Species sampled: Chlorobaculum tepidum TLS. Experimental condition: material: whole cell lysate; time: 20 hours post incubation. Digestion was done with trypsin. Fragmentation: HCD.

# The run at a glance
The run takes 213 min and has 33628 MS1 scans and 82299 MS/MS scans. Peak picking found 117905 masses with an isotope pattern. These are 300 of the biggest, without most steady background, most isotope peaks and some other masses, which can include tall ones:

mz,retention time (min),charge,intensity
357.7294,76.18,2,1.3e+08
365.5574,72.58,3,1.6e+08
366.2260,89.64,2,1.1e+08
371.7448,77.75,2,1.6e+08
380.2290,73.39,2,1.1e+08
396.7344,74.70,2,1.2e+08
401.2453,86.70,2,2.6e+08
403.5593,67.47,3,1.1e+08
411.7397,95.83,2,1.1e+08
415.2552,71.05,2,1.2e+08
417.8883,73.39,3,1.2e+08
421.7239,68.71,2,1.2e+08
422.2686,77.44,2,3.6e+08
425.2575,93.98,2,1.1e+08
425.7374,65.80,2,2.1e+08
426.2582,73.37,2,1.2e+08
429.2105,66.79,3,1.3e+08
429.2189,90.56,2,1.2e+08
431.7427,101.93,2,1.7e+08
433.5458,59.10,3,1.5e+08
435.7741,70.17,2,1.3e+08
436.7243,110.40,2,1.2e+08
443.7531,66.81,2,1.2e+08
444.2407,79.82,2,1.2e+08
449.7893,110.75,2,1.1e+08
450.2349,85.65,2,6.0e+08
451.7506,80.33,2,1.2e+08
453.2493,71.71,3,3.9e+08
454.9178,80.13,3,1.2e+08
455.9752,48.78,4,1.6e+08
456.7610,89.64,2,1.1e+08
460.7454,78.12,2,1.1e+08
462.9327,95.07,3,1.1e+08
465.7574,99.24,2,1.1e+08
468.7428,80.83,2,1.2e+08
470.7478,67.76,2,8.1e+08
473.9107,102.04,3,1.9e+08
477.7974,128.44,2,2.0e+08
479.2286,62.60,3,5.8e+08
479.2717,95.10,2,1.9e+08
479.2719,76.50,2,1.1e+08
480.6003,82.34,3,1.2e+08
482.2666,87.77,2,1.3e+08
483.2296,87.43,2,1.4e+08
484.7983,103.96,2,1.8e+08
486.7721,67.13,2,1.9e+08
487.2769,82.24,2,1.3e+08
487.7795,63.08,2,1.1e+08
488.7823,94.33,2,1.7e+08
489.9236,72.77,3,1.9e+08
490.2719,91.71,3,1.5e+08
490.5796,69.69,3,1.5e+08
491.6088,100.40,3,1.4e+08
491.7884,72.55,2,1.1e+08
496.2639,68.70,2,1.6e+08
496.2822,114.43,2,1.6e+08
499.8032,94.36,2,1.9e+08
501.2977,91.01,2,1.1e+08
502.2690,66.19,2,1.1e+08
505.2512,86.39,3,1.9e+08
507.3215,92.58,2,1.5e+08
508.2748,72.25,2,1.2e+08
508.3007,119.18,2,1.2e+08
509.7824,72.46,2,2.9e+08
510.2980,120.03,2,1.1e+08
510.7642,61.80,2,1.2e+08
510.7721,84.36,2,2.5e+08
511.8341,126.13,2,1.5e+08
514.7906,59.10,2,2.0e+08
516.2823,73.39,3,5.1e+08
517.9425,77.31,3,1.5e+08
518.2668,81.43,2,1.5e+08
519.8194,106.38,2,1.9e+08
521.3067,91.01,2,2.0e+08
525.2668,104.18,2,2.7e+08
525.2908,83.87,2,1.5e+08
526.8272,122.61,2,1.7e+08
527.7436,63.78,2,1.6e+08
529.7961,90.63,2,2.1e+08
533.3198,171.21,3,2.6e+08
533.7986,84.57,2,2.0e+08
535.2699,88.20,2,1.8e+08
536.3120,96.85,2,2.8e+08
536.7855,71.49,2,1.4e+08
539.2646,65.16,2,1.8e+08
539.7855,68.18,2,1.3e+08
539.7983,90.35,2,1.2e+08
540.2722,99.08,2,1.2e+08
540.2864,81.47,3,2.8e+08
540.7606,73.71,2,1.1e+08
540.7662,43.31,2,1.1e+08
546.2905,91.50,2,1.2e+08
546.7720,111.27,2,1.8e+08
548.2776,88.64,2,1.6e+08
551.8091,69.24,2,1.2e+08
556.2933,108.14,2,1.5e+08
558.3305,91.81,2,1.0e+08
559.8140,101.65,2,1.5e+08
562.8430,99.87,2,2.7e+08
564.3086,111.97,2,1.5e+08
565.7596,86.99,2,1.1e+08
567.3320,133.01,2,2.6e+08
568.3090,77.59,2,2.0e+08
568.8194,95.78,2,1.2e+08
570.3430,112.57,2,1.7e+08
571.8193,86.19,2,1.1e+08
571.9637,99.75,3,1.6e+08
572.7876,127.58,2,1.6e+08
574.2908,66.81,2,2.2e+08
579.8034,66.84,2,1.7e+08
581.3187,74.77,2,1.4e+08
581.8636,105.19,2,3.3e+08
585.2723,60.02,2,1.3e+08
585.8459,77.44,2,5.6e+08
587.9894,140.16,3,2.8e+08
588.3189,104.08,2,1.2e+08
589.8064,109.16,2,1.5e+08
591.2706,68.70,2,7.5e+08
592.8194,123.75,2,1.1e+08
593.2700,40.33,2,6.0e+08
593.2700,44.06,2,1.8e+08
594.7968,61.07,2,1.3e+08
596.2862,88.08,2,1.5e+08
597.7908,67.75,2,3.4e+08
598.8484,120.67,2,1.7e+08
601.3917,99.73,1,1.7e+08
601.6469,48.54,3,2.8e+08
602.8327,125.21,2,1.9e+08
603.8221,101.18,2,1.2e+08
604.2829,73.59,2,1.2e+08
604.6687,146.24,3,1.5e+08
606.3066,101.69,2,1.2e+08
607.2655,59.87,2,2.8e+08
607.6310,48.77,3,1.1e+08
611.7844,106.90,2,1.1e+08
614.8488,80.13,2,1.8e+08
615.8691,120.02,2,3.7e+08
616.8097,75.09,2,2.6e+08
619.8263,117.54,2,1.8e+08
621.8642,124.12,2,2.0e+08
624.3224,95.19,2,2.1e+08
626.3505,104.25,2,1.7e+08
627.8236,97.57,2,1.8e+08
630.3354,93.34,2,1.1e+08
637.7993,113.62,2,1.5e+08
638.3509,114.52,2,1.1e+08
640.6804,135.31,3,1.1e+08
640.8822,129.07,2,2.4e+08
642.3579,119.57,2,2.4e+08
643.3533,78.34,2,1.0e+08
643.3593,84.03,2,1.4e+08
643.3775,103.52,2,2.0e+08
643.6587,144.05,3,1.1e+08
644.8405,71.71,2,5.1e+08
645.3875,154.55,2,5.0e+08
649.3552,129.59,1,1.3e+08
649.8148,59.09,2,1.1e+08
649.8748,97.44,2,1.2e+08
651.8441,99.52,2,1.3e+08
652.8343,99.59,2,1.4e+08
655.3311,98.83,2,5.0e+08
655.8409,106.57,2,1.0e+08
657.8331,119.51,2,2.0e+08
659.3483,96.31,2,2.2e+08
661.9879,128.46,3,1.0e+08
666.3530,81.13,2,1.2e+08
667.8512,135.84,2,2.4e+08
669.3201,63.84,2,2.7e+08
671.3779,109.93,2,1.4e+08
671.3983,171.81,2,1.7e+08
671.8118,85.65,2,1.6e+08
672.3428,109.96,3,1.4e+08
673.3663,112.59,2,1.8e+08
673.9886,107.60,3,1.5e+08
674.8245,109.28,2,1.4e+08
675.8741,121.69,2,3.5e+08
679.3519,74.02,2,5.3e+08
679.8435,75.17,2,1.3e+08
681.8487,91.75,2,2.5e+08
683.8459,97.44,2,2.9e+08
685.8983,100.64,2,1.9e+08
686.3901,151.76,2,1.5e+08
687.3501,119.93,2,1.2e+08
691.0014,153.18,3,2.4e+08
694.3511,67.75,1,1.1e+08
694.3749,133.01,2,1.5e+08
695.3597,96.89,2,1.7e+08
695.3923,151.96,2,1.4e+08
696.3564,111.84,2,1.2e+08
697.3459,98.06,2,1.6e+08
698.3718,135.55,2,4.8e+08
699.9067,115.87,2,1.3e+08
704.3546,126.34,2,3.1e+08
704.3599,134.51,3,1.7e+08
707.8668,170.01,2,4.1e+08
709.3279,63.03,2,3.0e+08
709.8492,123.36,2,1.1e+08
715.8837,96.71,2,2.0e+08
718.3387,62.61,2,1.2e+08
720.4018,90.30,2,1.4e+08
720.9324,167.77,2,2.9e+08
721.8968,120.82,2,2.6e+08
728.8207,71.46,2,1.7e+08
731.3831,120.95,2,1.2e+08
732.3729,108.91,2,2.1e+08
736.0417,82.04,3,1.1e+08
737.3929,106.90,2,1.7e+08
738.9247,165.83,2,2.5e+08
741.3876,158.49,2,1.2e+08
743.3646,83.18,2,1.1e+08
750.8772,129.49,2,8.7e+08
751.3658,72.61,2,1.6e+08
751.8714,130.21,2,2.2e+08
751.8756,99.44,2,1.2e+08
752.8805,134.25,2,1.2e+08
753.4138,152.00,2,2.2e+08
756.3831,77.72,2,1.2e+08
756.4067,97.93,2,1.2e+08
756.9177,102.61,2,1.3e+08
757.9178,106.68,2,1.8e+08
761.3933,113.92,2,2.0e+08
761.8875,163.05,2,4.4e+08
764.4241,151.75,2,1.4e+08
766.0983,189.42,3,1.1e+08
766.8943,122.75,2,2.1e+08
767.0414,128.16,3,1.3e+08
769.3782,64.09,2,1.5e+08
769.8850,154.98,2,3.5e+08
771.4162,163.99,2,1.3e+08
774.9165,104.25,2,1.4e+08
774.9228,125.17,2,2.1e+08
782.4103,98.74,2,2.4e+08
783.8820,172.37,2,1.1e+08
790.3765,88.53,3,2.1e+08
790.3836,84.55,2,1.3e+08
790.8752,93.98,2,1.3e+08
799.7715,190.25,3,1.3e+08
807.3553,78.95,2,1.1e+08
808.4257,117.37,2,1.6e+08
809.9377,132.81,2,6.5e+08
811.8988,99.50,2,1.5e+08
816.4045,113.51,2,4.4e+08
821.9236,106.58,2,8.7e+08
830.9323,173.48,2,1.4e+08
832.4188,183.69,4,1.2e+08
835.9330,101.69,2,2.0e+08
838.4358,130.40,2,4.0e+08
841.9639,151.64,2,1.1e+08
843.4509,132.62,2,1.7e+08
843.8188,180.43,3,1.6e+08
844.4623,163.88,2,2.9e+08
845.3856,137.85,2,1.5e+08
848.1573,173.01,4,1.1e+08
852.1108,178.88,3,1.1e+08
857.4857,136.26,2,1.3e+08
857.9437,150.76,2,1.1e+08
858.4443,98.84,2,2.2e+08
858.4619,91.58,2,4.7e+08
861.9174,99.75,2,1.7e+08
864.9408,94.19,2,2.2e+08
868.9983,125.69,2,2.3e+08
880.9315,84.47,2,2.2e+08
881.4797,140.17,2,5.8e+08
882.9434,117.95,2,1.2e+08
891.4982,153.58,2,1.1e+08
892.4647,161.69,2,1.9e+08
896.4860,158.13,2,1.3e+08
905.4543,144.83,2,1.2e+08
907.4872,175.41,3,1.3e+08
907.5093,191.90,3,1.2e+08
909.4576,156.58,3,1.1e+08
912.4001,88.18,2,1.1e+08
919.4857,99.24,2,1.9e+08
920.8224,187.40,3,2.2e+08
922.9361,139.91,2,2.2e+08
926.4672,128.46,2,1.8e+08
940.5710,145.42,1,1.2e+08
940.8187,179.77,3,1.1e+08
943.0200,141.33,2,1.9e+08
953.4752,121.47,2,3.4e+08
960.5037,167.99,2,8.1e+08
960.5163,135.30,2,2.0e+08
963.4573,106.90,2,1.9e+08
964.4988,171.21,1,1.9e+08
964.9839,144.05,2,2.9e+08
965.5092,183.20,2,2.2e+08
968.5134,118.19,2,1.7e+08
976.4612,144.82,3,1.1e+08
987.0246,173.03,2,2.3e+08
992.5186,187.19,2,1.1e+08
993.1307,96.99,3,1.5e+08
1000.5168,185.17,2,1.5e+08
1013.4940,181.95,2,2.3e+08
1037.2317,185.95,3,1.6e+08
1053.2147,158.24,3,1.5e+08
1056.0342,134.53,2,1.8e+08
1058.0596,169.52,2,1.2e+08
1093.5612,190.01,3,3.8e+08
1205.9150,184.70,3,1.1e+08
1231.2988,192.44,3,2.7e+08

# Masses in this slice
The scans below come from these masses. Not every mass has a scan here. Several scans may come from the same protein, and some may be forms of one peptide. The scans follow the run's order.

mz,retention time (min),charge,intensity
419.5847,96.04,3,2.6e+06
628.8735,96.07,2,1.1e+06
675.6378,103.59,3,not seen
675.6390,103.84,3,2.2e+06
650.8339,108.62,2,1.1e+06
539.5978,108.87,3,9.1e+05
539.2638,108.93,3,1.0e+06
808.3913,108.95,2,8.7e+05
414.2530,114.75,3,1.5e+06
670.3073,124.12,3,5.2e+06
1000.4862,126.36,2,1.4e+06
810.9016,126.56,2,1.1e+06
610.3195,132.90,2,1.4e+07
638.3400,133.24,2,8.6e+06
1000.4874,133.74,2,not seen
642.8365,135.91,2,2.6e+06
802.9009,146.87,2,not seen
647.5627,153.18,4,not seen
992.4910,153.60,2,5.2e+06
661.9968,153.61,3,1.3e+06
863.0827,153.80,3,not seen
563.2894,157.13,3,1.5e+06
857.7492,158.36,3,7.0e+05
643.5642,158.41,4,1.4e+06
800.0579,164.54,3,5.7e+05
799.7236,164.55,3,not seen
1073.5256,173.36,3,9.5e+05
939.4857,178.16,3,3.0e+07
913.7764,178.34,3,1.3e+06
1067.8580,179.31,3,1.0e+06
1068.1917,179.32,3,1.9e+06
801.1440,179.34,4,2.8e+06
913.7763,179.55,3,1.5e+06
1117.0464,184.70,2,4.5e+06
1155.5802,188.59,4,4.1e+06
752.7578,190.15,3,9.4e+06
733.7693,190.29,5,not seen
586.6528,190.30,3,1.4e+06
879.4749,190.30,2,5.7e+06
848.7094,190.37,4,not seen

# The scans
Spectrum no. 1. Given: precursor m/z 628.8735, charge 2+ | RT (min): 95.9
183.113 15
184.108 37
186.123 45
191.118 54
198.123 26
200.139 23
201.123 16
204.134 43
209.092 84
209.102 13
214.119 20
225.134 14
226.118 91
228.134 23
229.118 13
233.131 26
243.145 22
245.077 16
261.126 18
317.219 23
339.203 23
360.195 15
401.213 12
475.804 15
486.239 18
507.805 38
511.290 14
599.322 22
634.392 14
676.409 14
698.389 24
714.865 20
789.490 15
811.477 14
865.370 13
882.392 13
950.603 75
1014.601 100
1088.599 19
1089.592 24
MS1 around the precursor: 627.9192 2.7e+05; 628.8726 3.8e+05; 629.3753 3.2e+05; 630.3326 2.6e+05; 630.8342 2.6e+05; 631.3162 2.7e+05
Proposed sequence: NKPQIM(+15.99)LVLGK [99%]
Source protein: Peptidase, M16 family (CT1548, Q8KC77)
Matched peaks:
186.123 y2-H2O+
204.134 y2+
225.134 b2-H2O+
226.118 b2-NH3+
243.145 b2+
317.219 y3+
339.203 int. PQI
360.195 int. M(+15.99)LV
475.804 y9-CH4SO++
486.239 int. PQIM(+15.99)
507.805 y9++
599.322 int. PQIM(+15.99)L
676.409 y6+
698.389 int. PQIM(+15.99)LV
789.490 y7+
950.603 y9-CH4SO+
1014.601 y9+

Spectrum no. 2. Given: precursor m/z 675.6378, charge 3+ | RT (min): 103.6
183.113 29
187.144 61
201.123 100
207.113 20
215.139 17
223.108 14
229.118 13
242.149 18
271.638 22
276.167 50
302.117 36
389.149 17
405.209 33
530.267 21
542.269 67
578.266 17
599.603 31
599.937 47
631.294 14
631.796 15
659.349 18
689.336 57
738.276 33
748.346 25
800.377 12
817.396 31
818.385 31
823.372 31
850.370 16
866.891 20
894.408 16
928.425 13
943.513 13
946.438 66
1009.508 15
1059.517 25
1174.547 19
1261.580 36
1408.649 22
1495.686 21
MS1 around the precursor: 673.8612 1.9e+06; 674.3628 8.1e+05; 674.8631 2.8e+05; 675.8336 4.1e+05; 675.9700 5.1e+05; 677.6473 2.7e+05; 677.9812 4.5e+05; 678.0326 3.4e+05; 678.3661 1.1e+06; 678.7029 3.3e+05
Proposed sequence: EVPGM(+15.99)SFSDIEQFHETR [99%]
Source protein: Peptidase, M16 family (CT1548, Q8KC77)
Matched peaks:
201.123 a2+
229.118 b2+
271.638 y4++
276.167 y2+
302.117 int. PGM(+15.99)
389.149 int. PGM(+15.99)S
405.209 y3+
530.267 y8++
542.269 y4+
599.603 y15+++
599.937 y15+++ isotope
631.294 y10++
631.796 y10++ isotope
689.336 y5+
748.346 y12++
817.396 y6+
850.370 y14++
928.425 y7-H2O+
946.438 y7+
1059.517 y8+
1174.547 y9+
1261.580 y10+
1408.649 y11+
1495.686 y12+

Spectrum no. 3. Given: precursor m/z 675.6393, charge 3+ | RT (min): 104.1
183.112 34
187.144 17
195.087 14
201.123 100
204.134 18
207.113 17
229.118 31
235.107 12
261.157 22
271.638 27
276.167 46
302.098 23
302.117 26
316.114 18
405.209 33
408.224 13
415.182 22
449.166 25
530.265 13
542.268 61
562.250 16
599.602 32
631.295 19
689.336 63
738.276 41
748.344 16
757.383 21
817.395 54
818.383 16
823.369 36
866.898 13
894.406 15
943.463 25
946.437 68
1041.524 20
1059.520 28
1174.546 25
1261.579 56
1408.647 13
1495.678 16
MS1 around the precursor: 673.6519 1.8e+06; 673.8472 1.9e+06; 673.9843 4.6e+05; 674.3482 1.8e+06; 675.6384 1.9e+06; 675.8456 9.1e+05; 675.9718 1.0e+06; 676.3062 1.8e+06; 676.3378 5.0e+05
Same precursor as scan 2. The peaks in common include that scan's y8++, y9+, y10+, y10++, y11+, y12+, y12++ and y15+++.
Proposed sequence: EVPGM(+15.99)SFSDIEQFHETR [99%]
Source protein: Peptidase, M16 family (CT1548, Q8KC77)
Matched peaks:
201.123 a2+
207.113 int. SF-CO
229.118 b2+
235.107 int. SF
271.638 y4++
276.167 y2+
302.117 int. PGM(+15.99)
405.209 y3+
530.265 y8++
542.268 y4+
599.602 y15+++
631.295 y10++
689.336 y5+
748.344 y12++
817.395 y6+
946.437 y7+
1059.520 y8+
1174.546 y9+
1261.579 y10+
1408.647 y11+
1495.678 y12+

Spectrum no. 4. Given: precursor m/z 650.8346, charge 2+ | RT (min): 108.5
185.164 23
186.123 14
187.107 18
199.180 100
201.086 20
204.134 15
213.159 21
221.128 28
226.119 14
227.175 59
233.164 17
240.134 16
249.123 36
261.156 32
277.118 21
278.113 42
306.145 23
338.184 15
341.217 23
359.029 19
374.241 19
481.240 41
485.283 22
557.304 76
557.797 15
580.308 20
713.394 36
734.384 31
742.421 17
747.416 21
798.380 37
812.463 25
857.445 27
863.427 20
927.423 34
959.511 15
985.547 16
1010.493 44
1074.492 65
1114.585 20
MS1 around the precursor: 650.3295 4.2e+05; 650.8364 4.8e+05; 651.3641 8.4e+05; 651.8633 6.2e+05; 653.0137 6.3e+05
Proposed sequence: ILFEAM(+15.99)VNYGK [99%]
Source protein: Peptidase, M16 family (CT1548, Q8KC77)
Matched peaks:
186.123 y2-H2O+
187.107 y2-NH3+
199.180 a2+
204.134 y2+
227.175 b2+
374.241 b3+
481.240 y4+
580.308 y5+
734.384 y7-CH4SO+
798.380 y7+
863.427 y8-CH4SO+
927.423 y8+
1010.493 y9-CH4SO+
1074.492 y9+

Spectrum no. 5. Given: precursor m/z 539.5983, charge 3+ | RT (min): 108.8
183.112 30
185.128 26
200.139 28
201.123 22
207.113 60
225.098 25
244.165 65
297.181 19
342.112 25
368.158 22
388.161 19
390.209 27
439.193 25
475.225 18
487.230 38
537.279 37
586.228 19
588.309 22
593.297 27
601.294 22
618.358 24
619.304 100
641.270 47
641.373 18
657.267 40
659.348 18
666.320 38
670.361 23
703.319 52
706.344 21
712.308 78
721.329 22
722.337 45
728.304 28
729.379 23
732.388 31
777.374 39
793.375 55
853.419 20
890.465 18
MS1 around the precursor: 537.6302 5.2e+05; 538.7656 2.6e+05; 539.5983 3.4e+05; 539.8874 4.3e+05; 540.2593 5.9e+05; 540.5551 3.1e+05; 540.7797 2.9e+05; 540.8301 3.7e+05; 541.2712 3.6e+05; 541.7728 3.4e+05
Proposed sequence: HSYVFSYIGTQADK at M+1 [90%]
Source protein: Peptidase, M16 family (CT1548, Q8KC77)
Matched peaks:
225.098 b2+
388.161 b3+
487.230 b4+
601.294 y6-H2O+
619.304 y6+
703.319 b6-H2O+
721.329 b6+
722.337 b6+ isotope
732.388 y7+

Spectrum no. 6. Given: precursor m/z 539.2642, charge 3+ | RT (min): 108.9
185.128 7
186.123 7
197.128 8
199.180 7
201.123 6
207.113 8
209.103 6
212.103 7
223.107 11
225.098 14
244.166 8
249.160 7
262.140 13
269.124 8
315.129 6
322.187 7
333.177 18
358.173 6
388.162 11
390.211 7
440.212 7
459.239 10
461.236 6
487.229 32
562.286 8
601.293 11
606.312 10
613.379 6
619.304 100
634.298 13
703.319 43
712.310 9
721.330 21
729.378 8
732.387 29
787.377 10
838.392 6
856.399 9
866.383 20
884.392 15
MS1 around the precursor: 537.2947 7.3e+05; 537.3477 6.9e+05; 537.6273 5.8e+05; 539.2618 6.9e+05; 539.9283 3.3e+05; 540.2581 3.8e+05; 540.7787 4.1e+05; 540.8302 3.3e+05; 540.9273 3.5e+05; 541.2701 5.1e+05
Proposed sequence: HSYVFSYIGTQADK [99%]
Source protein: Peptidase, M16 family (CT1548, Q8KC77)
Matched peaks:
225.098 b2+
262.140 y2+
315.129 int. QAD
333.177 y3+
358.173 int. GTQA
388.162 b3+
461.236 y4+
487.229 b4+
562.286 y5+
601.293 y6-H2O+
619.304 y6+
634.298 b5+
703.319 b6-H2O+
721.330 b6+
732.387 y7+
856.399 a7+
866.383 b7-H2O+
884.392 b7+

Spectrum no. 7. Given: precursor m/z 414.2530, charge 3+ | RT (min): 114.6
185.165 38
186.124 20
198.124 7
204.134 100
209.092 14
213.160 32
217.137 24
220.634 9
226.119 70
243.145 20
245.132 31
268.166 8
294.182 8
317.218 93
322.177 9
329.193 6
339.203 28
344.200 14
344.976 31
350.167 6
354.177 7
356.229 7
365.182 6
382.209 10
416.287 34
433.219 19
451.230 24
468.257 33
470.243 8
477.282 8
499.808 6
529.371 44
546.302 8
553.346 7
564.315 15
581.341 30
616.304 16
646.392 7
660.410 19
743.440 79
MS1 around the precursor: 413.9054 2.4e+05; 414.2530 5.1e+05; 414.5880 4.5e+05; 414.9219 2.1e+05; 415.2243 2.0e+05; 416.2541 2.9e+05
Against scan 1, the neutral mass is about 16.00 Da lighter. Shared peaks include that scan's b2+, y2+ and y3+. Moved by the same mass, divided by the ion's charge: scan 1's y6+ to 660.410, y9++ to 499.808.
Proposed sequence: NKPQIMLVLGK [99%]
Source protein: Peptidase, M16 family (CT1548, Q8KC77)
Matched peaks:
185.165 int. LV-CO
186.124 y2-H2O+
204.134 y2+
213.160 int. LV
217.137 int. IM-CO
226.119 b2-NH3+
243.145 b2+
245.132 int. IM
317.218 y3+
339.203 int. PQI
344.200 int. MLV
416.287 y4+
451.230 b4-NH3+
468.257 b4+
470.243 int. PQIM
499.808 y9++
529.371 y5+
553.346 a5+
564.315 b5-NH3+
581.341 b5+
660.410 y6+

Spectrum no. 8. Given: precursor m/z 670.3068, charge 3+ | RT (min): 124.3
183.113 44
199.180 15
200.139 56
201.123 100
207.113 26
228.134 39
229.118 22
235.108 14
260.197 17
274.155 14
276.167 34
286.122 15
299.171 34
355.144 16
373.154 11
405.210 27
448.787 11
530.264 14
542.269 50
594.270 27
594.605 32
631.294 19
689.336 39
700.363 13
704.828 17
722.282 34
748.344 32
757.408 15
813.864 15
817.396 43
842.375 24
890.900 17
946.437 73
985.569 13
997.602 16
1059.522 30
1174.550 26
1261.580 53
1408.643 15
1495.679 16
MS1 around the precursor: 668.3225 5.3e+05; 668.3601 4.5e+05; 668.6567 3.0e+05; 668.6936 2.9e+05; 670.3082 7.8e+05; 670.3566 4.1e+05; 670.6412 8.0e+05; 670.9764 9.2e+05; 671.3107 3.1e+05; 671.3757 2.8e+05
Against scan 2, this peptide measures about 15.99 Da lighter. Recurring here: that scan's y7+, y8+, y8++, y9+, y10+, y10++, y11+ and y12+. Moved by the same mass, divided by the ion's charge: that scan's y14++ to 842.375, y15+++ to 594.270.
Proposed sequence: EVPGMSFSDIEQFHETR [99%]
Source protein: Peptidase, M16 family (CT1548, Q8KC77)
Matched peaks:
201.123 a2+
207.113 int. SF-CO
229.118 b2+
235.108 int. SF
276.167 y2+
286.122 int. PGM
373.154 int. PGMS
405.210 y3+
530.264 y8++
542.269 y4+
594.270 y15+++
594.605 y15+++ isotope
631.294 y10++
689.336 y5+
704.828 y11++
813.864 y13++
817.396 y6+
842.375 y14++
890.900 y15++
946.437 y7+
1059.522 y8+
1174.550 y9+
1261.580 y10+
1408.643 y11+
1495.679 y12+

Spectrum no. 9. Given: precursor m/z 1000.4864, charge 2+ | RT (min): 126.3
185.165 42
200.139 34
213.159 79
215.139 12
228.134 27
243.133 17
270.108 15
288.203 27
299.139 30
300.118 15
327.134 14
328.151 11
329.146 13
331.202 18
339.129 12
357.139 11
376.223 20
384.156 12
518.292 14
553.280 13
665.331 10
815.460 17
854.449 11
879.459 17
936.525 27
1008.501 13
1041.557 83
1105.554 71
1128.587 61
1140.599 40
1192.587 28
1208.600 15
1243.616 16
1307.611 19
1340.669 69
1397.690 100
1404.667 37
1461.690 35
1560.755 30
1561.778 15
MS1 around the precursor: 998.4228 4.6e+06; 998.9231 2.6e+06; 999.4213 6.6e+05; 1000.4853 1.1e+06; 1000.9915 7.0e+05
Proposed sequence: VLYYGPDSPETLM(+15.99)TELR [99%]
Source protein: Peptidase, M16 family (CT1548, Q8KC77)
Matched peaks:
185.165 a2+
213.159 b2+
270.108 int. GPD
288.203 y2+
300.118 int. PDS
328.151 int. PET
357.139 int. GPDS
376.223 b3+
384.156 int. YYG
518.292 y4+
553.280 y9++
665.331 y5+
815.460 y7-CH4SO+
879.459 y7+
1008.501 y8+
1041.557 y9-CH4SO+
1105.554 y9+
1128.587 y10-CH4SO+
1192.587 y10+
1243.616 y11-CH4SO+
1307.611 y11+
1340.669 y12-CH4SO+
1397.690 y13-CH4SO+
1404.667 y12+
1461.690 y13+
1560.755 y14-CH4SO+

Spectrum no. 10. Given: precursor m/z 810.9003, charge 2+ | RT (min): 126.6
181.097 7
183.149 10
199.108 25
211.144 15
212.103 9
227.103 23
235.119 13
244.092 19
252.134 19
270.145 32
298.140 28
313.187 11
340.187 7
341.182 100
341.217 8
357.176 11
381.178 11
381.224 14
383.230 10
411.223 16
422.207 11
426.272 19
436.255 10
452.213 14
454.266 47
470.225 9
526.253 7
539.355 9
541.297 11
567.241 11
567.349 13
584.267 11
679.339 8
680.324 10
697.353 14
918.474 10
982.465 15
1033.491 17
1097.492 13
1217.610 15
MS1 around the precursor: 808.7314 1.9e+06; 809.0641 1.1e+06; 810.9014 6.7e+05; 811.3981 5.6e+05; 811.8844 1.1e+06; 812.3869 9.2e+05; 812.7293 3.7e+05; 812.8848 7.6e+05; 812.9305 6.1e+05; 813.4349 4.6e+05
Proposed sequence: LPEALDGFNELM(+15.99)QK [90%]
Source protein: Peptidase, M16 family (CT1548, Q8KC77)
Matched peaks:
183.149 a2+
211.144 b2+
340.187 b3+
383.230 a4+
411.223 b4+
422.207 y3+
918.474 y8-CH4SO+
982.465 y8+
1033.491 y9-CH4SO+
1097.492 y9+
1217.610 y11-CH4SO+

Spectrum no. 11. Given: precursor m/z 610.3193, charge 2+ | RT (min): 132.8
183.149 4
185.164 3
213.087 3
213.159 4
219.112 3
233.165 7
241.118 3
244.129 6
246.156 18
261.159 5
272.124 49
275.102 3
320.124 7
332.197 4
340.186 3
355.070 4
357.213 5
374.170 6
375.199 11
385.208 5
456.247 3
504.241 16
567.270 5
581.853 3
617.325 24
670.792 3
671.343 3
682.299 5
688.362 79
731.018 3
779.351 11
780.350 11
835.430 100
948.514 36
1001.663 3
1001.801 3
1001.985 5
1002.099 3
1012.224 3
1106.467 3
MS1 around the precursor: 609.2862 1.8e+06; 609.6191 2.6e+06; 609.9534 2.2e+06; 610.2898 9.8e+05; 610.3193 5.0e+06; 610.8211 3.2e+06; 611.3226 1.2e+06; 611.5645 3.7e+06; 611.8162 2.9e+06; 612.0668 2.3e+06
Proposed sequence: GDVLFALEEAR [99%]
Source protein: Peptidase, M16 family (CT1548, Q8KC77)
Matched peaks:
185.164 int. VL-CO
213.159 int. VL
219.112 int. FA
233.165 int. LF-CO
244.129 a3+
246.156 y2+
261.159 int. LF
272.124 b3+
332.197 int. LFA
375.199 y3+
385.208 b4+
504.241 y4+
617.325 y5+
688.362 y6+
835.430 y7+
948.514 y8+
Looks chimeric with: EKVEEFGIDPDNMFR/3 at m/z 609.29, with b3+ 357.213, y4+ 567.270, y5+ 682.299, y6+ 779.351

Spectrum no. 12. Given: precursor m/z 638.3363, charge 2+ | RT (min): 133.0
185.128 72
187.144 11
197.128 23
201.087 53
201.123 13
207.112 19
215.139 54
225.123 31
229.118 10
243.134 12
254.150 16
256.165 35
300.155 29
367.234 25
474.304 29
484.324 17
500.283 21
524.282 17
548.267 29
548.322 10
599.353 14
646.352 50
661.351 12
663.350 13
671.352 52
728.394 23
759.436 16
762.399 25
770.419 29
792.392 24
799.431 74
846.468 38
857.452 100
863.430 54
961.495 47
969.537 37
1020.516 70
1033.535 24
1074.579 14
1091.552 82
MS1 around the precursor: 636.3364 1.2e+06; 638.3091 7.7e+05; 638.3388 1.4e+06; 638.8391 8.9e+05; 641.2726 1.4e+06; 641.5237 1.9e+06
Proposed sequence: ALAYSVFSVYR [90%]
Source protein: Peptidase, M16 family (CT1548, Q8KC77)
Matched peaks:
185.128 b2+
256.165 b3+
524.282 y4+
671.352 y5+
770.419 y6+
857.452 y7+
1020.516 y8+
1091.552 y9+
Looks chimeric with: ELGIAEDILM(+15.99)R/2 at m/z 638.33, with b2+ 243.134, b3+ 300.155, y4+ 548.322, y5+ 663.350, y6+ 792.392, y7+ 863.430, y9+ 1033.535

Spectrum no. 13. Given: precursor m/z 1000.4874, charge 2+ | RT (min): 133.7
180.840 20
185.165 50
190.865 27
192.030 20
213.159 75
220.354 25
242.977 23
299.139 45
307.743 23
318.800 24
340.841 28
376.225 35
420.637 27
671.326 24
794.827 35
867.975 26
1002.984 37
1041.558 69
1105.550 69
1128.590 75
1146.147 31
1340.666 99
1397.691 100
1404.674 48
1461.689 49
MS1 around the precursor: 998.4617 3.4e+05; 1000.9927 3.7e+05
The same precursor as scan 9, but 7 min later. The peaks in common include that scan's b2+, b3+, y9+, y12+ and y13+.
Proposed sequence: VLYYGPDSPETLM(+15.99)TELR [90%]
Source protein: Peptidase, M16 family (CT1548, Q8KC77)
Matched peaks:
185.165 a2+
213.159 b2+
376.225 b3+
1041.558 y9-CH4SO+
1105.550 y9+
1128.590 y10-CH4SO+
1340.666 y12-CH4SO+
1397.691 y13-CH4SO+
1404.674 y12+
1461.689 y13+

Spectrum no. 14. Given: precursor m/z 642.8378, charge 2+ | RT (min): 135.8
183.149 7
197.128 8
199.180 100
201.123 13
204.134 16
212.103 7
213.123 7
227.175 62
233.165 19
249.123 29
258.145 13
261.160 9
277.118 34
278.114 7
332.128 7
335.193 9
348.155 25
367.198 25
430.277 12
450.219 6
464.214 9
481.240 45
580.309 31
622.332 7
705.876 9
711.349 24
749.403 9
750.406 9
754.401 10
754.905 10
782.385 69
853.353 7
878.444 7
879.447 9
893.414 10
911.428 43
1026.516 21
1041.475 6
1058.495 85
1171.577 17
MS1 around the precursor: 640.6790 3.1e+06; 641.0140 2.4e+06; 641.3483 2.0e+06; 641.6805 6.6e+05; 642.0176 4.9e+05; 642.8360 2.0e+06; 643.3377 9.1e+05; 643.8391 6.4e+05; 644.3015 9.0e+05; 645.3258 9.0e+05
Against scan 4, the neutral mass is about 15.99 Da lighter. The peaks in common include that scan's b2+, y2+, y4+ and y5+. Moved by the same mass: scan 4's y7+ to 782.385, y8+ to 911.428, y9+ to 1058.495.
Proposed sequence: ILFEAMVNYGK [99%]
Source protein: Peptidase, M16 family (CT1548, Q8KC77)
Matched peaks:
199.180 a2+
204.134 y2+
227.175 b2+
233.165 int. LF-CO
249.123 int. FE-CO
261.160 int. LF
277.118 int. FE
278.114 int. NY
332.128 int. EAM
348.155 int. FEA
367.198 y3+
464.214 y4-NH3+
481.240 y4+
580.309 y5+
711.349 y6+
782.385 y7+
893.414 y8-H2O+
911.428 y8+
1041.475 y9-NH3+
1058.495 y9+
1171.577 y10+

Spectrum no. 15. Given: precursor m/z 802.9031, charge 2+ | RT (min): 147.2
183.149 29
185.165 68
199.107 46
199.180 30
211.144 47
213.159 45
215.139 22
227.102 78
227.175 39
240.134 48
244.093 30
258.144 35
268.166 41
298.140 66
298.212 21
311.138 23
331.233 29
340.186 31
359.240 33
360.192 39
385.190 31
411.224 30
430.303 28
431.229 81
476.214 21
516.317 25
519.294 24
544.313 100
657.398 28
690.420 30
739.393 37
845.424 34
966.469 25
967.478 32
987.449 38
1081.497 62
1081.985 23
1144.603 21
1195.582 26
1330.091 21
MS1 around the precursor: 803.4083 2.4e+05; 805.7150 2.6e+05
Relative to scan 10, this peptide measures about 15.99 Da lighter. Shared peaks include scan 10's b2+, b3+ and b4+. Moved by the same mass: scan 10's y8+ to 966.469, y9+ to 1081.497.
Proposed sequence: LPEALDGFNELMQK [90%]
Source protein: Peptidase, M16 family (CT1548, Q8KC77)
Matched peaks:
183.149 a2+
211.144 b2+
258.144 y2-NH3+
340.186 b3+
411.224 b4+
519.294 y4+
966.469 y8+
1081.497 y9+

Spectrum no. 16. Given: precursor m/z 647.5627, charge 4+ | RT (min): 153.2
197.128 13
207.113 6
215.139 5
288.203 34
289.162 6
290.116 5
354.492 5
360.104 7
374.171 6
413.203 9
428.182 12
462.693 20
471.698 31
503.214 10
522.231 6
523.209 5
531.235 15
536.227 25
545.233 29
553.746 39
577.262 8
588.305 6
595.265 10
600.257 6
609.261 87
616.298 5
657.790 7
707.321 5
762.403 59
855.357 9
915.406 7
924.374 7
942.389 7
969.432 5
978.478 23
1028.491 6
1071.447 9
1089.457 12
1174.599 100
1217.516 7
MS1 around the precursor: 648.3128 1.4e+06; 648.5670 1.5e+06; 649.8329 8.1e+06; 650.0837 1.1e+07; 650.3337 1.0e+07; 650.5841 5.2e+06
Proposed sequence: TM(+15.99)HHFGQSFQPVPVTDPFEELK [90%]
Source protein: Peptidase, M16 family (CT1548, Q8KC77)
Matched peaks:
197.128 int. PV
374.171 int. PFE
413.203 int. PVTD
428.182 b7++
462.693 b8-H2O++
471.698 b8++
503.214 int. PFEE
523.209 b4+
536.227 b9-H2O++
545.233 b9++
600.257 b10-H2O++
609.261 b10++
616.298 int. PFEEL
657.790 b11++
707.321 b12++
762.403 y6+
855.357 b7+
924.374 b8-H2O+
942.389 b8+
978.478 y8+
1071.447 b9-H2O+
1089.457 b9+
1174.599 y10+
1217.516 b10+

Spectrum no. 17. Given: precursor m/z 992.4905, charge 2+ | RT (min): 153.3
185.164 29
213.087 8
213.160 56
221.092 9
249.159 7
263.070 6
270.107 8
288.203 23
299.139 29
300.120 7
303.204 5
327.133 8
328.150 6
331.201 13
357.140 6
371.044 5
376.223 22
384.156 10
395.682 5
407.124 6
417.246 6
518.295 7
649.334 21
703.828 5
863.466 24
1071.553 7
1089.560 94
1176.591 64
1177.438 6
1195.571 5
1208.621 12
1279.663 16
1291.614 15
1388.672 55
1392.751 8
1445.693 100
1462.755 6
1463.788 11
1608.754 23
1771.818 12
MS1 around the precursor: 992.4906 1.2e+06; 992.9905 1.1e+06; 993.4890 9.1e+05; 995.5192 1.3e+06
Compared with scan 9, the neutral mass is about 15.99 Da lighter. Shared peaks include scan 9's b2+, b3+, y2+ and y4+. Moved by the same mass: scan 9's y5+ to 649.334, y7+ to 863.466, y9+ to 1089.560, y10+ to 1176.591, y11+ to 1291.614.
Proposed sequence: VLYYGPDSPETLMTELR [99%]
Source protein: Peptidase, M16 family (CT1548, Q8KC77)
Matched peaks:
185.164 a2+
213.087 int. PD
213.160 b2+
221.092 int. YG
270.107 int. GPD
288.203 y2+
299.139 int. YY-CO
300.120 int. PDS
327.133 int. YY
328.150 int. PET
357.140 int. GPDS
376.223 b3+
384.156 int. YYG
417.246 y3+
518.295 y4+
649.334 y5+
863.466 y7+
1071.553 y9-H2O+
1089.560 y9+
1176.591 y10+
1291.614 y11+
1388.672 y12+
1445.693 y13+
1608.754 y14+
1771.818 y15+

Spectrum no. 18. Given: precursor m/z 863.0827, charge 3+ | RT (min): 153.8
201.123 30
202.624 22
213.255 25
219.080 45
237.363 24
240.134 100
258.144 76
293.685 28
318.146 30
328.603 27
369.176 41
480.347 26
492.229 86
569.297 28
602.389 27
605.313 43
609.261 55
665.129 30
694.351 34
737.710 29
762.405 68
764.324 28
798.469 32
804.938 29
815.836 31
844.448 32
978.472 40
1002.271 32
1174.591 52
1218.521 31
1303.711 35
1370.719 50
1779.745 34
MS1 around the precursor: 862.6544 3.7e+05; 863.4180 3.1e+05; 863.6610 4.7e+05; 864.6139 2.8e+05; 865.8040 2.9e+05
The same neutral mass as scan 16, at another charge. Shared peaks include scan 16's b10++, y6+, y8+ and y10+.
Proposed sequence: TM(+15.99)HHFGQSFQPVPVTDPFEELK [60%] / something unlisted [40%]
Source protein: Peptidase, M16 family (CT1548, Q8KC77), if the peptide is right
Matched peaks:
609.261 b10++
762.405 y6+
978.472 y8+
1174.591 y10+
1370.719 y12+

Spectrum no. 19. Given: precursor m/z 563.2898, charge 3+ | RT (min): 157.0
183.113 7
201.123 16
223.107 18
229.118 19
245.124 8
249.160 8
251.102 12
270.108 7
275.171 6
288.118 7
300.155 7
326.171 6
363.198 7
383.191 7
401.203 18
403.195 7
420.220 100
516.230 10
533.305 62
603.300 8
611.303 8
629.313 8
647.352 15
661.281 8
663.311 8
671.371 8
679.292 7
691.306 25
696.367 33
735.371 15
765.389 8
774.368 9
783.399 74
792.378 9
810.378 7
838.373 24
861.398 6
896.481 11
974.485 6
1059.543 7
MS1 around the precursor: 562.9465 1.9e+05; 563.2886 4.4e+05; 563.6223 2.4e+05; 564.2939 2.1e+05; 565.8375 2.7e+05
Proposed sequence: IDTALDYLSYLGTSR [98%]
Source protein: Peptidase, M16 family (CT1548, Q8KC77)
Matched peaks:
201.123 a2+
223.107 int. SY-CO
229.118 b2+
245.124 y2-NH3+
251.102 int. SY
270.108 int. DTA-H2O
288.118 int. DTA
300.155 int. ALD
363.198 y3+
383.191 b4-H2O+
401.203 b4+
403.195 y4-NH3+
420.220 y4+
533.305 y5+
611.303 b6-H2O+
629.313 b6+
696.367 y6+
765.389 y7-H2O+
774.368 b7-H2O+
783.399 y7+
792.378 b7+
896.481 y8+
974.485 b9-H2O+
1059.543 y9+

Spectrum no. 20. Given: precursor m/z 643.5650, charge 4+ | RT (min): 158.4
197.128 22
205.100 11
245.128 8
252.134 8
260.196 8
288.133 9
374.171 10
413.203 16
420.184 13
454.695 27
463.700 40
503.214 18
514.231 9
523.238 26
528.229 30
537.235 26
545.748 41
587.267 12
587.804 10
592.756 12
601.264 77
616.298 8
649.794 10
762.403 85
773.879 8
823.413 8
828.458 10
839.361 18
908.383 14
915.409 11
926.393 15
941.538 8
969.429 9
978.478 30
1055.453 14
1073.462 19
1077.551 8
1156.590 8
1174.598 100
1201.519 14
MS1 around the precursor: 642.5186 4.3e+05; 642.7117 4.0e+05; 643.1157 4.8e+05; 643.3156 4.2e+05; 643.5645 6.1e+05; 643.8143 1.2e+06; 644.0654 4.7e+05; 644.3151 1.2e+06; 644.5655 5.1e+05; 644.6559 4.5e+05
Against scan 16, the neutral mass is about 15.99 Da lighter. Recurring here: that scan's y6+, y8+ and y10+. Moved by the same mass, divided by the ion's charge: scan 16's b7+ to 839.361, b7++ to 420.184, b8+ to 926.393, b8++ to 463.700, b9+ to 1073.462.
Proposed sequence: TMHHFGQSFQPVPVTDPFEELK [90%]
Source protein: Peptidase, M16 family (CT1548, Q8KC77)
Matched peaks:
197.128 int. PV
205.100 a2+
245.128 int. PF
260.196 y2+
374.171 int. PFE
413.203 int. PVTD
420.184 b7++
454.695 b8-H2O++
463.700 b8++
503.214 int. PFEE
528.229 b9-H2O++
537.235 b9++
587.804 y10++
592.756 b10-NH3++
601.264 b10++
616.298 int. PFEEL
649.794 b11++
762.403 y6+
839.361 b7+
908.383 b8-H2O+
926.393 b8+
978.478 y8+
1055.453 b9-H2O+
1073.462 b9+
1077.551 y9+
1156.590 y10-H2O+
1174.598 y10+
1201.519 b10+

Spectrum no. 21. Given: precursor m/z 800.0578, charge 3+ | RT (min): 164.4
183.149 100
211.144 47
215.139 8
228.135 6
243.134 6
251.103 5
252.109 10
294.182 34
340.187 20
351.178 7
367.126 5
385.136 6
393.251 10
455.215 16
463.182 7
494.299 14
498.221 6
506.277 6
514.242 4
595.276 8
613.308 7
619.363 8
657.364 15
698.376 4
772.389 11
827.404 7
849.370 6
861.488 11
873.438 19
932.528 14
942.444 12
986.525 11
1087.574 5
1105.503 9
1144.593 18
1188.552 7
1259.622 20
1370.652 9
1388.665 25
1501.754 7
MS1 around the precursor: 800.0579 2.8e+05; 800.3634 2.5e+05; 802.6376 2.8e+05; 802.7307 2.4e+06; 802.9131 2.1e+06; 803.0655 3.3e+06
Proposed sequence: NHVYVVDYDMTQAEIIMLSR at M+1 [99%]
Source protein: Peptidase, M16 family (CT1548, Q8KC77)
Matched peaks:
252.109 b2+
351.178 b3+
506.277 y4+
514.242 b4+
613.308 b5+
619.363 y5+
827.404 b7+
861.488 y7+
932.528 y8+
1105.503 b9+
1144.593 y10-NH3+

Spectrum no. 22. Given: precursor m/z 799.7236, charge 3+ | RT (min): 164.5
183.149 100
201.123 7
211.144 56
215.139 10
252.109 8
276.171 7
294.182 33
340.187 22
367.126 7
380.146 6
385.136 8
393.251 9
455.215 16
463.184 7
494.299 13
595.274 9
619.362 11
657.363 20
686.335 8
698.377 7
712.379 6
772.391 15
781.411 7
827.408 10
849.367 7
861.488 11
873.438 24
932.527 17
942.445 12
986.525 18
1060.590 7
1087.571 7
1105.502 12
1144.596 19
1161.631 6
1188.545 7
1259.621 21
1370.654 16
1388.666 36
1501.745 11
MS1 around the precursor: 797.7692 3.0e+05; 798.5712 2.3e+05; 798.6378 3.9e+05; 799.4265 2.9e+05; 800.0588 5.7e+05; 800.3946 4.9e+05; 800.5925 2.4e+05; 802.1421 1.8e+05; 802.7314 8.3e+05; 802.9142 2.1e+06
Proposed sequence: NHVYVVDYDMTQAEIIMLSR [90%]
Source protein: Peptidase, M16 family (CT1548, Q8KC77)
Matched peaks:
252.109 b2+
619.362 y5+
712.379 b6+
827.408 b7+
861.488 y7+
932.527 y8+
1060.590 y9+
1105.502 b9+
1144.596 y10-NH3+
1161.631 y10+

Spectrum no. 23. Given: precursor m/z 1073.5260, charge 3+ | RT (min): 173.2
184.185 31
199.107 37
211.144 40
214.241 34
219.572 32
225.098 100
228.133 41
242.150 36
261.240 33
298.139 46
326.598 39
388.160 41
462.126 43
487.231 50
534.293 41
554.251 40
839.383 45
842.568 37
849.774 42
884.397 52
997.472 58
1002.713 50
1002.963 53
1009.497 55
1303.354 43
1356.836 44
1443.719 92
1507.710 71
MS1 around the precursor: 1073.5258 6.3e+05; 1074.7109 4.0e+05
Proposed sequence: HSYVFSYIGTQADKLPEALDGFNELM(+15.99)QK at M+1 [60%] / something unlisted [40%]
Source protein: Peptidase, M16 family (CT1548, Q8KC77), if the peptide is right
Matched peaks:
225.098 b2+
298.139 int. PEA
388.160 b3+
487.231 b4+
884.397 b7+
997.472 b8+
1443.719 y13-CH4SO+
1507.710 y13+

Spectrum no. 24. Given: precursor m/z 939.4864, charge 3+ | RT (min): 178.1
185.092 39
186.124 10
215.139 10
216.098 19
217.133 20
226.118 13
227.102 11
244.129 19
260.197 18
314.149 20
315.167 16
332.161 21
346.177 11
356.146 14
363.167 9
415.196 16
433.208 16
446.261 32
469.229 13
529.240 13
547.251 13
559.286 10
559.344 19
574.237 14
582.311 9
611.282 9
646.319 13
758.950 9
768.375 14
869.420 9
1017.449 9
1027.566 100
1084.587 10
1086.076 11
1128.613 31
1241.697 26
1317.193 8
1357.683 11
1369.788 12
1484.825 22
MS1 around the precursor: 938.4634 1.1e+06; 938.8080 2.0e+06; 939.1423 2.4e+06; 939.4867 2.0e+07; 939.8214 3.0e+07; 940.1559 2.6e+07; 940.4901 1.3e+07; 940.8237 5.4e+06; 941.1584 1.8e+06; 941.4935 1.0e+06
Proposed sequence: SPFTNVLSDEEIDKLTPEELLGEIK [99%]
Source protein: Peptidase, M16 family (CT1548, Q8KC77)
Matched peaks:
185.092 b2+
215.139 int. LT
216.098 int. TN
227.102 int. PE
244.129 int. DK
260.197 y2+
314.149 b3-H2O+
315.167 int. TNV
332.161 b3+
346.177 int. PFT
356.146 int. PEE
363.167 int. FTN
415.196 b4-H2O+
433.208 b4+
446.261 y4+
469.229 int. PEEL
529.240 b5-H2O+
547.251 b5+
559.286 int. PFTNV
559.344 y5+
582.311 int. PEELL
646.319 b6+
1027.566 y9+
1086.076 y19++
1128.613 y10+
1241.697 y11+
1369.788 y12+
1484.825 y13+

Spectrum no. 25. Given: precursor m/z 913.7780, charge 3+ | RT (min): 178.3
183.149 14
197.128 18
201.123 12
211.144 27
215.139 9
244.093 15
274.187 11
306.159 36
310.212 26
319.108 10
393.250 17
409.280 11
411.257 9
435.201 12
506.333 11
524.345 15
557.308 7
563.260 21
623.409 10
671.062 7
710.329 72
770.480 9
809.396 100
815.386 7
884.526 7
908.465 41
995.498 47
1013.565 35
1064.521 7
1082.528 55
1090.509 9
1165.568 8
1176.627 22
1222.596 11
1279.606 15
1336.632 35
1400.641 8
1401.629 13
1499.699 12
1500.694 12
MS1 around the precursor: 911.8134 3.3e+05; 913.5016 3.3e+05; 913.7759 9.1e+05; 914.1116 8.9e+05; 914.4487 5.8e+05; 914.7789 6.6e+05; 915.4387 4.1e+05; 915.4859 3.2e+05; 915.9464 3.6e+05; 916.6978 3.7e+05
Proposed sequence: VPLVTLFNEYYGGGM(+15.99)SSVVFQEMR [99%]
Source protein: Peptidase, M16 family (CT1548, Q8KC77)
Matched peaks:
183.149 int. PL-CO
197.128 b2+
201.123 int. VT
211.144 int. PL
215.139 int. TL
244.093 int. NE
306.159 y2+
310.212 b3+
319.108 int. GGGM(+15.99)
409.280 b4+
411.257 int. PLVT
435.201 y3+
524.345 int. PLVTL
563.260 y4+
623.409 b6+
710.329 y5+
770.480 b7+
809.396 y6+
884.526 b8+
908.465 y7+
995.498 y8+
1013.565 b9+
1064.521 y9-H2O+
1082.528 y9+
1165.568 y10-CH4SO+
1176.627 b10+
1279.606 y12-CH4SO+
1336.632 y13-CH4SO+
1499.699 y14-CH4SO+
1500.694 y14-CH4SO+ isotope

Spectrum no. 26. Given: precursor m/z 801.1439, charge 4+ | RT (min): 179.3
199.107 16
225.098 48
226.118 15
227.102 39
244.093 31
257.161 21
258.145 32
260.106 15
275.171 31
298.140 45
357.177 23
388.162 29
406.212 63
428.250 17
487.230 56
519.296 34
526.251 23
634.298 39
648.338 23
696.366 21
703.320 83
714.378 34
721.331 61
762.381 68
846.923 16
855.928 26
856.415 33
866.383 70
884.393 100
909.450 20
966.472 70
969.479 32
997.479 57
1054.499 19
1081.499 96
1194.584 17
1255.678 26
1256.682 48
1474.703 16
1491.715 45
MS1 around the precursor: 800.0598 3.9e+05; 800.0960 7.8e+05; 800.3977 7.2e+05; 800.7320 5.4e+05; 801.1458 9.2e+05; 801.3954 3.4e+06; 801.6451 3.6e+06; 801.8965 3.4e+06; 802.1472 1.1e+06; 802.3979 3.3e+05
Relative to scan 6, the neutral mass is about 1585.78 Da heavier. Recurring here: scan 6's b2+, b3+, b4+, b5+, b6+ and b7+.
Proposed sequence: HSYVFSYIGTQADKLPEALDGFNELMQK [99%]
Source protein: Peptidase, M16 family (CT1548, Q8KC77)
Matched peaks:
199.107 int. PE-CO
225.098 b2+
227.102 int. PE
244.093 int. NE
257.161 y2-H2O+
258.145 y2-NH3+
260.106 int. MQ
275.171 y2+
298.140 int. PEA
357.177 int. NEL
388.162 b3+
406.212 y3+
428.250 int. ADKL
487.230 b4+
519.296 y4+
526.251 int. PEALD
634.298 b5+
648.338 y5+
703.320 b6-H2O+
721.331 b6+
762.381 y6+
846.923 b15-H2O++
855.928 b15++
866.383 b7-H2O+
884.393 b7+
909.450 y7+
966.472 y8+
969.479 a8+
997.479 b8+
1054.499 b9+
1081.499 y9+
1194.584 y10+
1491.715 y13+

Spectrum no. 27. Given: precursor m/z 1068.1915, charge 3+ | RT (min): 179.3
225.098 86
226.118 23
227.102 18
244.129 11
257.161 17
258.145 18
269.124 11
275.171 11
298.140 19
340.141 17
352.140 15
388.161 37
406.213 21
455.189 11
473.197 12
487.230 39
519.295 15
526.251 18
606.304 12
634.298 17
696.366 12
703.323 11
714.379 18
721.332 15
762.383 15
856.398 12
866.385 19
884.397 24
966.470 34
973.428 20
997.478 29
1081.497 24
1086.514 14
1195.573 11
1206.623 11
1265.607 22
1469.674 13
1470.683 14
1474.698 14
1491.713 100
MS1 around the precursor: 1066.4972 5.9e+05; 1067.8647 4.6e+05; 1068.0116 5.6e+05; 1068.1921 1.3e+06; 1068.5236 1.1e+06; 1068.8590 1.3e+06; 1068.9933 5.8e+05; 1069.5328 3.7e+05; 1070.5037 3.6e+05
Proposed sequence: HSYVFSYIGTQADKLPEALDGFNELMQK at M+1 [99%]
Source protein: Peptidase, M16 family (CT1548, Q8KC77)
Matched peaks:
225.098 b2+
227.102 int. PE
244.129 int. DK
257.161 y2-H2O+
258.145 y2-NH3+
275.171 y2+
298.140 int. PEA
388.161 b3+
406.213 y3+
487.230 b4+
519.295 y4+
526.251 int. PEALD
606.304 a5+
634.298 b5+
703.323 b6-H2O+
721.332 b6+
762.383 y6+
856.398 a7+
866.385 b7-H2O+
884.397 b7+
966.470 y8+
997.478 b8+
1081.497 y9+
1469.674 b13+
1470.683 b13+ isotope
1474.698 y13-NH3+
1491.713 y13+

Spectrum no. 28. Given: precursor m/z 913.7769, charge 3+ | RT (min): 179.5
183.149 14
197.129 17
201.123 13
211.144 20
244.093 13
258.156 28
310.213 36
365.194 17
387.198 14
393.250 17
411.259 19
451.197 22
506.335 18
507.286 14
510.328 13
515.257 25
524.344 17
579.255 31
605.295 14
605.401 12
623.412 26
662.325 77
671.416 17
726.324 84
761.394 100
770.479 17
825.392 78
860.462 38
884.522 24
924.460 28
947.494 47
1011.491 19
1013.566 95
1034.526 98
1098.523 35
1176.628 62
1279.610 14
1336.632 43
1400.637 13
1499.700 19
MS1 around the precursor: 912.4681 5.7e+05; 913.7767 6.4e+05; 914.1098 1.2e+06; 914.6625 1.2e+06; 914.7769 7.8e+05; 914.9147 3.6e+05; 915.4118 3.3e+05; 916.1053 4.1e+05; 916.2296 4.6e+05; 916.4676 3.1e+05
Same precursor as scan 25. A modification may sit on another residue here, which would move the fragments between the two sites. Shared peaks include that scan's b2+, b3+, b6+, b7+, b8+, b9+ and b10+.
Proposed sequence: VPLVTLFNEYYGGGMSSVVFQEM(+15.99)R [98%]
Source protein: Peptidase, M16 family (CT1548, Q8KC77)
Matched peaks:
183.149 int. PL-CO
197.129 b2+
201.123 int. VT
211.144 int. PL
244.093 int. NE
258.156 y2-CH4SO+
310.213 b3+
387.198 y3-CH4SO+
411.259 int. PLVT
451.197 y3+
510.328 b5+
515.257 y4-CH4SO+
524.344 int. PLVTL
579.255 y4+
605.401 b6-H2O+
623.412 b6+
662.325 y5-CH4SO+
671.416 int. PLVTLF
726.324 y5+
761.394 y6-CH4SO+
770.479 b7+
825.392 y6+
860.462 y7-CH4SO+
884.522 b8+
924.460 y7+
947.494 y8-CH4SO+
1011.491 y8+
1013.566 b9+
1034.526 y9-CH4SO+
1098.523 y9+
1176.628 b10+
1279.610 y12-CH4SO+
1336.632 y13-CH4SO+
1400.637 y13+
1499.700 y14-CH4SO+

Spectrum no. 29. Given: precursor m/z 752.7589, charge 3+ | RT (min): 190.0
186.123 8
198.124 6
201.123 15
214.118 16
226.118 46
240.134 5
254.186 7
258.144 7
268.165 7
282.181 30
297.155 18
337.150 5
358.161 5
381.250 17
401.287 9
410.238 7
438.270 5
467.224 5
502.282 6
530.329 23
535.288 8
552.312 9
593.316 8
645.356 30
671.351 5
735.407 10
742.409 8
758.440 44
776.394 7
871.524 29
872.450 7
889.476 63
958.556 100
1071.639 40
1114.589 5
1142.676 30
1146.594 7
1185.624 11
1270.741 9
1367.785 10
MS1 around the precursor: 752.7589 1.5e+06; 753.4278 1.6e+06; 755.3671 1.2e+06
Proposed sequence: LSGLKENFPQAISLLDELLR [99%]
Source protein: Peptidase, M16 family (CT1548, Q8KC77)
Matched peaks:
198.124 int. PQ-CO
201.123 b2+
226.118 int. PQ
240.134 b3-H2O+
258.144 b3+
297.155 int. PQA
358.161 int. LDE
401.287 y3+
410.238 int. PQAI
530.329 y4+
593.316 b11++
645.356 y5+
742.409 b7+
758.440 y6+
871.524 y7+
872.450 b8-NH3+
889.476 b8+
958.556 y8+
1071.639 y9+
1114.589 b10+
1142.676 y10+
1185.624 b11+
1270.741 y11+
1367.785 y12+

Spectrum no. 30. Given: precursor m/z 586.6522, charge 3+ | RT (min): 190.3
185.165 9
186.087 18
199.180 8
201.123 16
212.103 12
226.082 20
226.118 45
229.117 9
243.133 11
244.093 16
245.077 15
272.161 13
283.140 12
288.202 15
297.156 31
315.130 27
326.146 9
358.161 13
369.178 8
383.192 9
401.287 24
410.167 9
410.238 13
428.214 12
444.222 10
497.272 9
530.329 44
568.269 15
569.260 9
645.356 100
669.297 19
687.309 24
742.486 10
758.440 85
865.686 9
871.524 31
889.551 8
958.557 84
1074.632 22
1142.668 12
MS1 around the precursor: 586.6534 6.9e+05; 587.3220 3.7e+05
Relative to scan 29, the neutral mass is about 498.32 Da lighter. Shared peaks include that scan's y3+, y4+, y5+, y6+, y7+, y8+ and y10+. Moved by the same mass: that scan's b7+ to 244.093 (b2+ here), b11+ to 687.309 (b6+ here).
Proposed sequence: ENFPQAISLLDELLR [99%]
Source protein: Peptidase, M16 family (CT1548, Q8KC77)
Matched peaks:
201.123 int. IS
226.082 b2-H2O+
226.118 int. PQ
229.117 int. LD
243.133 int. EL
244.093 b2+
245.077 int. DE
272.161 int. AIS
288.202 y2+
297.156 int. PQA
358.161 int. LDE
401.287 y3+
410.238 int. PQAI
444.222 int. FPQA
497.272 int. PQAIS
530.329 y4+
645.356 y5+
669.297 b6-H2O+
687.309 b6+
758.440 y6+
871.524 y7+
958.557 y8+
1142.668 y10+

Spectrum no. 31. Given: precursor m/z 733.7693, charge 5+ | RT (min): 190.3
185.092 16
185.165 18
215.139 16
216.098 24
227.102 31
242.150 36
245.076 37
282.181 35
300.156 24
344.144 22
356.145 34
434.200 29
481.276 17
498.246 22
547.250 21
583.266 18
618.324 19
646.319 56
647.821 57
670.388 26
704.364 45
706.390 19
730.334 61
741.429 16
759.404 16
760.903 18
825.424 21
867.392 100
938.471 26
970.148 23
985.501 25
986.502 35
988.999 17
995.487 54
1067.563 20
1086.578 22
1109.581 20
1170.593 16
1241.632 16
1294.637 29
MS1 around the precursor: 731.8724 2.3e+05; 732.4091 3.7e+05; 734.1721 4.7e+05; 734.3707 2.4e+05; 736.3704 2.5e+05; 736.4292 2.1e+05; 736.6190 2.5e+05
Relative to scan 24, this peptide measures about 848.37 Da heavier. Recurring here: that scan's b2+, b5+ and b6+. Moved by the same mass: that scan's y4+ to 1294.637 (y10+ here).
Proposed sequence: SPFTNVLSDEEIDKLTPEELLGEIKHFMNYR [99%]
Source protein: Peptidase, M16 family (CT1548, Q8KC77)
Matched peaks:
185.092 b2+
215.139 int. LT
216.098 int. TN
227.102 int. PE
245.076 int. DE
300.156 int. LGE
356.145 int. PEE
434.200 y6++
498.246 y7++
547.250 b5+
583.266 y4+
618.324 a6+
646.319 b6+
647.821 y10++
704.364 y11++
730.334 y5+
759.404 b7+
760.903 y12++
825.424 y13++
867.392 y6+
938.471 y15++
988.999 y16++
995.487 y7+
1109.581 y18++
1294.637 y10+

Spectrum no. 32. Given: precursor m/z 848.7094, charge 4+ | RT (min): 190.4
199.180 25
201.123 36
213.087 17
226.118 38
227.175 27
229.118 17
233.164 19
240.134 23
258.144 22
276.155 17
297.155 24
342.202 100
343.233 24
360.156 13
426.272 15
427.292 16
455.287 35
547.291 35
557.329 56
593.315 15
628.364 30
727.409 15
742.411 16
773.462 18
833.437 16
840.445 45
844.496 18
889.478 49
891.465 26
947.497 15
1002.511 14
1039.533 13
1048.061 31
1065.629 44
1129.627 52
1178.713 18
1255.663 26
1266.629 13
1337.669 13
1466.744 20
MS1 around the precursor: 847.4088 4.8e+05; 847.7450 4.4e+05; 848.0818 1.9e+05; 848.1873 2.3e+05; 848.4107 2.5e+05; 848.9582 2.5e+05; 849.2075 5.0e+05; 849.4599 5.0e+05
Relative to scan 29, the neutral mass is about 1135.55 Da heavier. The peaks in common include scan 29's b2+, b3+, b7+, b8+ and b11++.
Proposed sequence: LSGLKENFPQAISLLDELLRDAQPDAPALEK [90%]
Source protein: Peptidase, M16 family (CT1548, Q8KC77)
Matched peaks:
201.123 b2+
240.134 b3-H2O+
258.144 b3+
276.155 y2+
297.155 int. PQA
427.292 int. ISLL
557.329 y5+
593.315 b11++
628.364 b6+
742.411 b7+
833.437 y15++
840.445 y8+
889.478 b8+
947.497 y17++
1039.533 y10+
Looks chimeric with: LLDLLGDLALLGM(+15.99)PVK/2 at m/z 849.00, with b2+ 227.175, b3+ 342.202, y3+ 343.233, b4+ 455.287, y5+ 547.291, y7+ 773.462, y8+ 844.496, y11+ 1129.627

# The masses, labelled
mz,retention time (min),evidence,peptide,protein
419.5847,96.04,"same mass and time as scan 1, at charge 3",NKPQIM(+15.99)LVLGK,"Peptidase, M16 family (Q8KC77)"
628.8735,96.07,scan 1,NKPQIM(+15.99)LVLGK,"Peptidase, M16 family (Q8KC77)"
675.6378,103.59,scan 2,EVPGM(+15.99)SFSDIEQFHETR,"Peptidase, M16 family (Q8KC77)"
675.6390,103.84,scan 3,EVPGM(+15.99)SFSDIEQFHETR,"Peptidase, M16 family (Q8KC77)"
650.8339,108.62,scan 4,ILFEAM(+15.99)VNYGK,"Peptidase, M16 family (Q8KC77)"
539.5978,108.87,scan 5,HSYVFSYIGTQADK at M+1,"Peptidase, M16 family (Q8KC77)"
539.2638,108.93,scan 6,HSYVFSYIGTQADK,"Peptidase, M16 family (Q8KC77)"
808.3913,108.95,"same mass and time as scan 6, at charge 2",HSYVFSYIGTQADK,"Peptidase, M16 family (Q8KC77)"
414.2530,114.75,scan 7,NKPQIMLVLGK,"Peptidase, M16 family (Q8KC77)"
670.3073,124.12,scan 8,EVPGMSFSDIEQFHETR,"Peptidase, M16 family (Q8KC77)"
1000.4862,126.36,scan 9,VLYYGPDSPETLM(+15.99)TELR,"Peptidase, M16 family (Q8KC77)"
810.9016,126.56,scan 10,LPEALDGFNELM(+15.99)QK,"Peptidase, M16 family (Q8KC77)"
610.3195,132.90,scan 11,GDVLFALEEAR,"Peptidase, M16 family (Q8KC77)"
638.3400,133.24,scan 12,ALAYSVFSVYR,"Peptidase, M16 family (Q8KC77)"
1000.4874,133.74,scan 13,VLYYGPDSPETLM(+15.99)TELR,"Peptidase, M16 family (Q8KC77)"
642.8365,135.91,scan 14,ILFEAMVNYGK,"Peptidase, M16 family (Q8KC77)"
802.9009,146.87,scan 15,LPEALDGFNELMQK,"Peptidase, M16 family (Q8KC77)"
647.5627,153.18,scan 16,TM(+15.99)HHFGQSFQPVPVTDPFEELK,"Peptidase, M16 family (Q8KC77)"
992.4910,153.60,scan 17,VLYYGPDSPETLMTELR,"Peptidase, M16 family (Q8KC77)"
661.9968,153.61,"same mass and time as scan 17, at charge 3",VLYYGPDSPETLMTELR,"Peptidase, M16 family (Q8KC77)"
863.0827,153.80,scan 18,TM(+15.99)HHFGQSFQPVPVTDPFEELK (uncertain),"Peptidase, M16 family (Q8KC77), if the peptide is right"
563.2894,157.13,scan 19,IDTALDYLSYLGTSR,"Peptidase, M16 family (Q8KC77)"
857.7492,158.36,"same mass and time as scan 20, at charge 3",TMHHFGQSFQPVPVTDPFEELK,"Peptidase, M16 family (Q8KC77)"
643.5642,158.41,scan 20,TMHHFGQSFQPVPVTDPFEELK,"Peptidase, M16 family (Q8KC77)"
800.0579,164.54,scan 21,NHVYVVDYDMTQAEIIMLSR at M+1,"Peptidase, M16 family (Q8KC77)"
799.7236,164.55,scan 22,NHVYVVDYDMTQAEIIMLSR,"Peptidase, M16 family (Q8KC77)"
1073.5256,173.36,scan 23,HSYVFSYIGTQADKLPEALDGFNELM(+15.99)QK at M+1 (uncertain),"Peptidase, M16 family (Q8KC77), if the peptide is right"
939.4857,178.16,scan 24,SPFTNVLSDEEIDKLTPEELLGEIK,"Peptidase, M16 family (Q8KC77)"
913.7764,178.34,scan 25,VPLVTLFNEYYGGGM(+15.99)SSVVFQEMR,"Peptidase, M16 family (Q8KC77)"
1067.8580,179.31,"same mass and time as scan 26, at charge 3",HSYVFSYIGTQADKLPEALDGFNELMQK,"Peptidase, M16 family (Q8KC77)"
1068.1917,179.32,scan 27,HSYVFSYIGTQADKLPEALDGFNELMQK at M+1,"Peptidase, M16 family (Q8KC77)"
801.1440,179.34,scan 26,HSYVFSYIGTQADKLPEALDGFNELMQK,"Peptidase, M16 family (Q8KC77)"
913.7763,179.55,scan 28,VPLVTLFNEYYGGGMSSVVFQEM(+15.99)R,"Peptidase, M16 family (Q8KC77)"
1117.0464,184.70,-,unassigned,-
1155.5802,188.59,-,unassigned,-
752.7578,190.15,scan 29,LSGLKENFPQAISLLDELLR,"Peptidase, M16 family (Q8KC77)"
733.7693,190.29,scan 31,SPFTNVLSDEEIDKLTPEELLGEIKHFMNYR,"Peptidase, M16 family (Q8KC77)"
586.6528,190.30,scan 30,ENFPQAISLLDELLR,"Peptidase, M16 family (Q8KC77)"
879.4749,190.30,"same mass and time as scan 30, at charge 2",ENFPQAISLLDELLR,"Peptidase, M16 family (Q8KC77)"
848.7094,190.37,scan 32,LSGLKENFPQAISLLDELLRDAQPDAPALEK,"Peptidase, M16 family (Q8KC77)"

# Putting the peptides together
- Scans 1, 2, 3, 4, 5, 6, 7, 8, 9, 10, 11, 12, 13, 14, 15, 16, 17, 19, 20, 21, 22, 24, 25, 26, 27, 28, 29, 30, 31 and 32: 18 peptides of Peptidase, M16 family (CT1548, Q8KC77). These scans cover residues 565-579, 609-639, 658-668, 673-703, 706-744, 748-767, 776-799, 803-813, 821-848, 875-885, 900-916 and 919-929 of its 955 residues. Scans 18 and 23 may belong here too.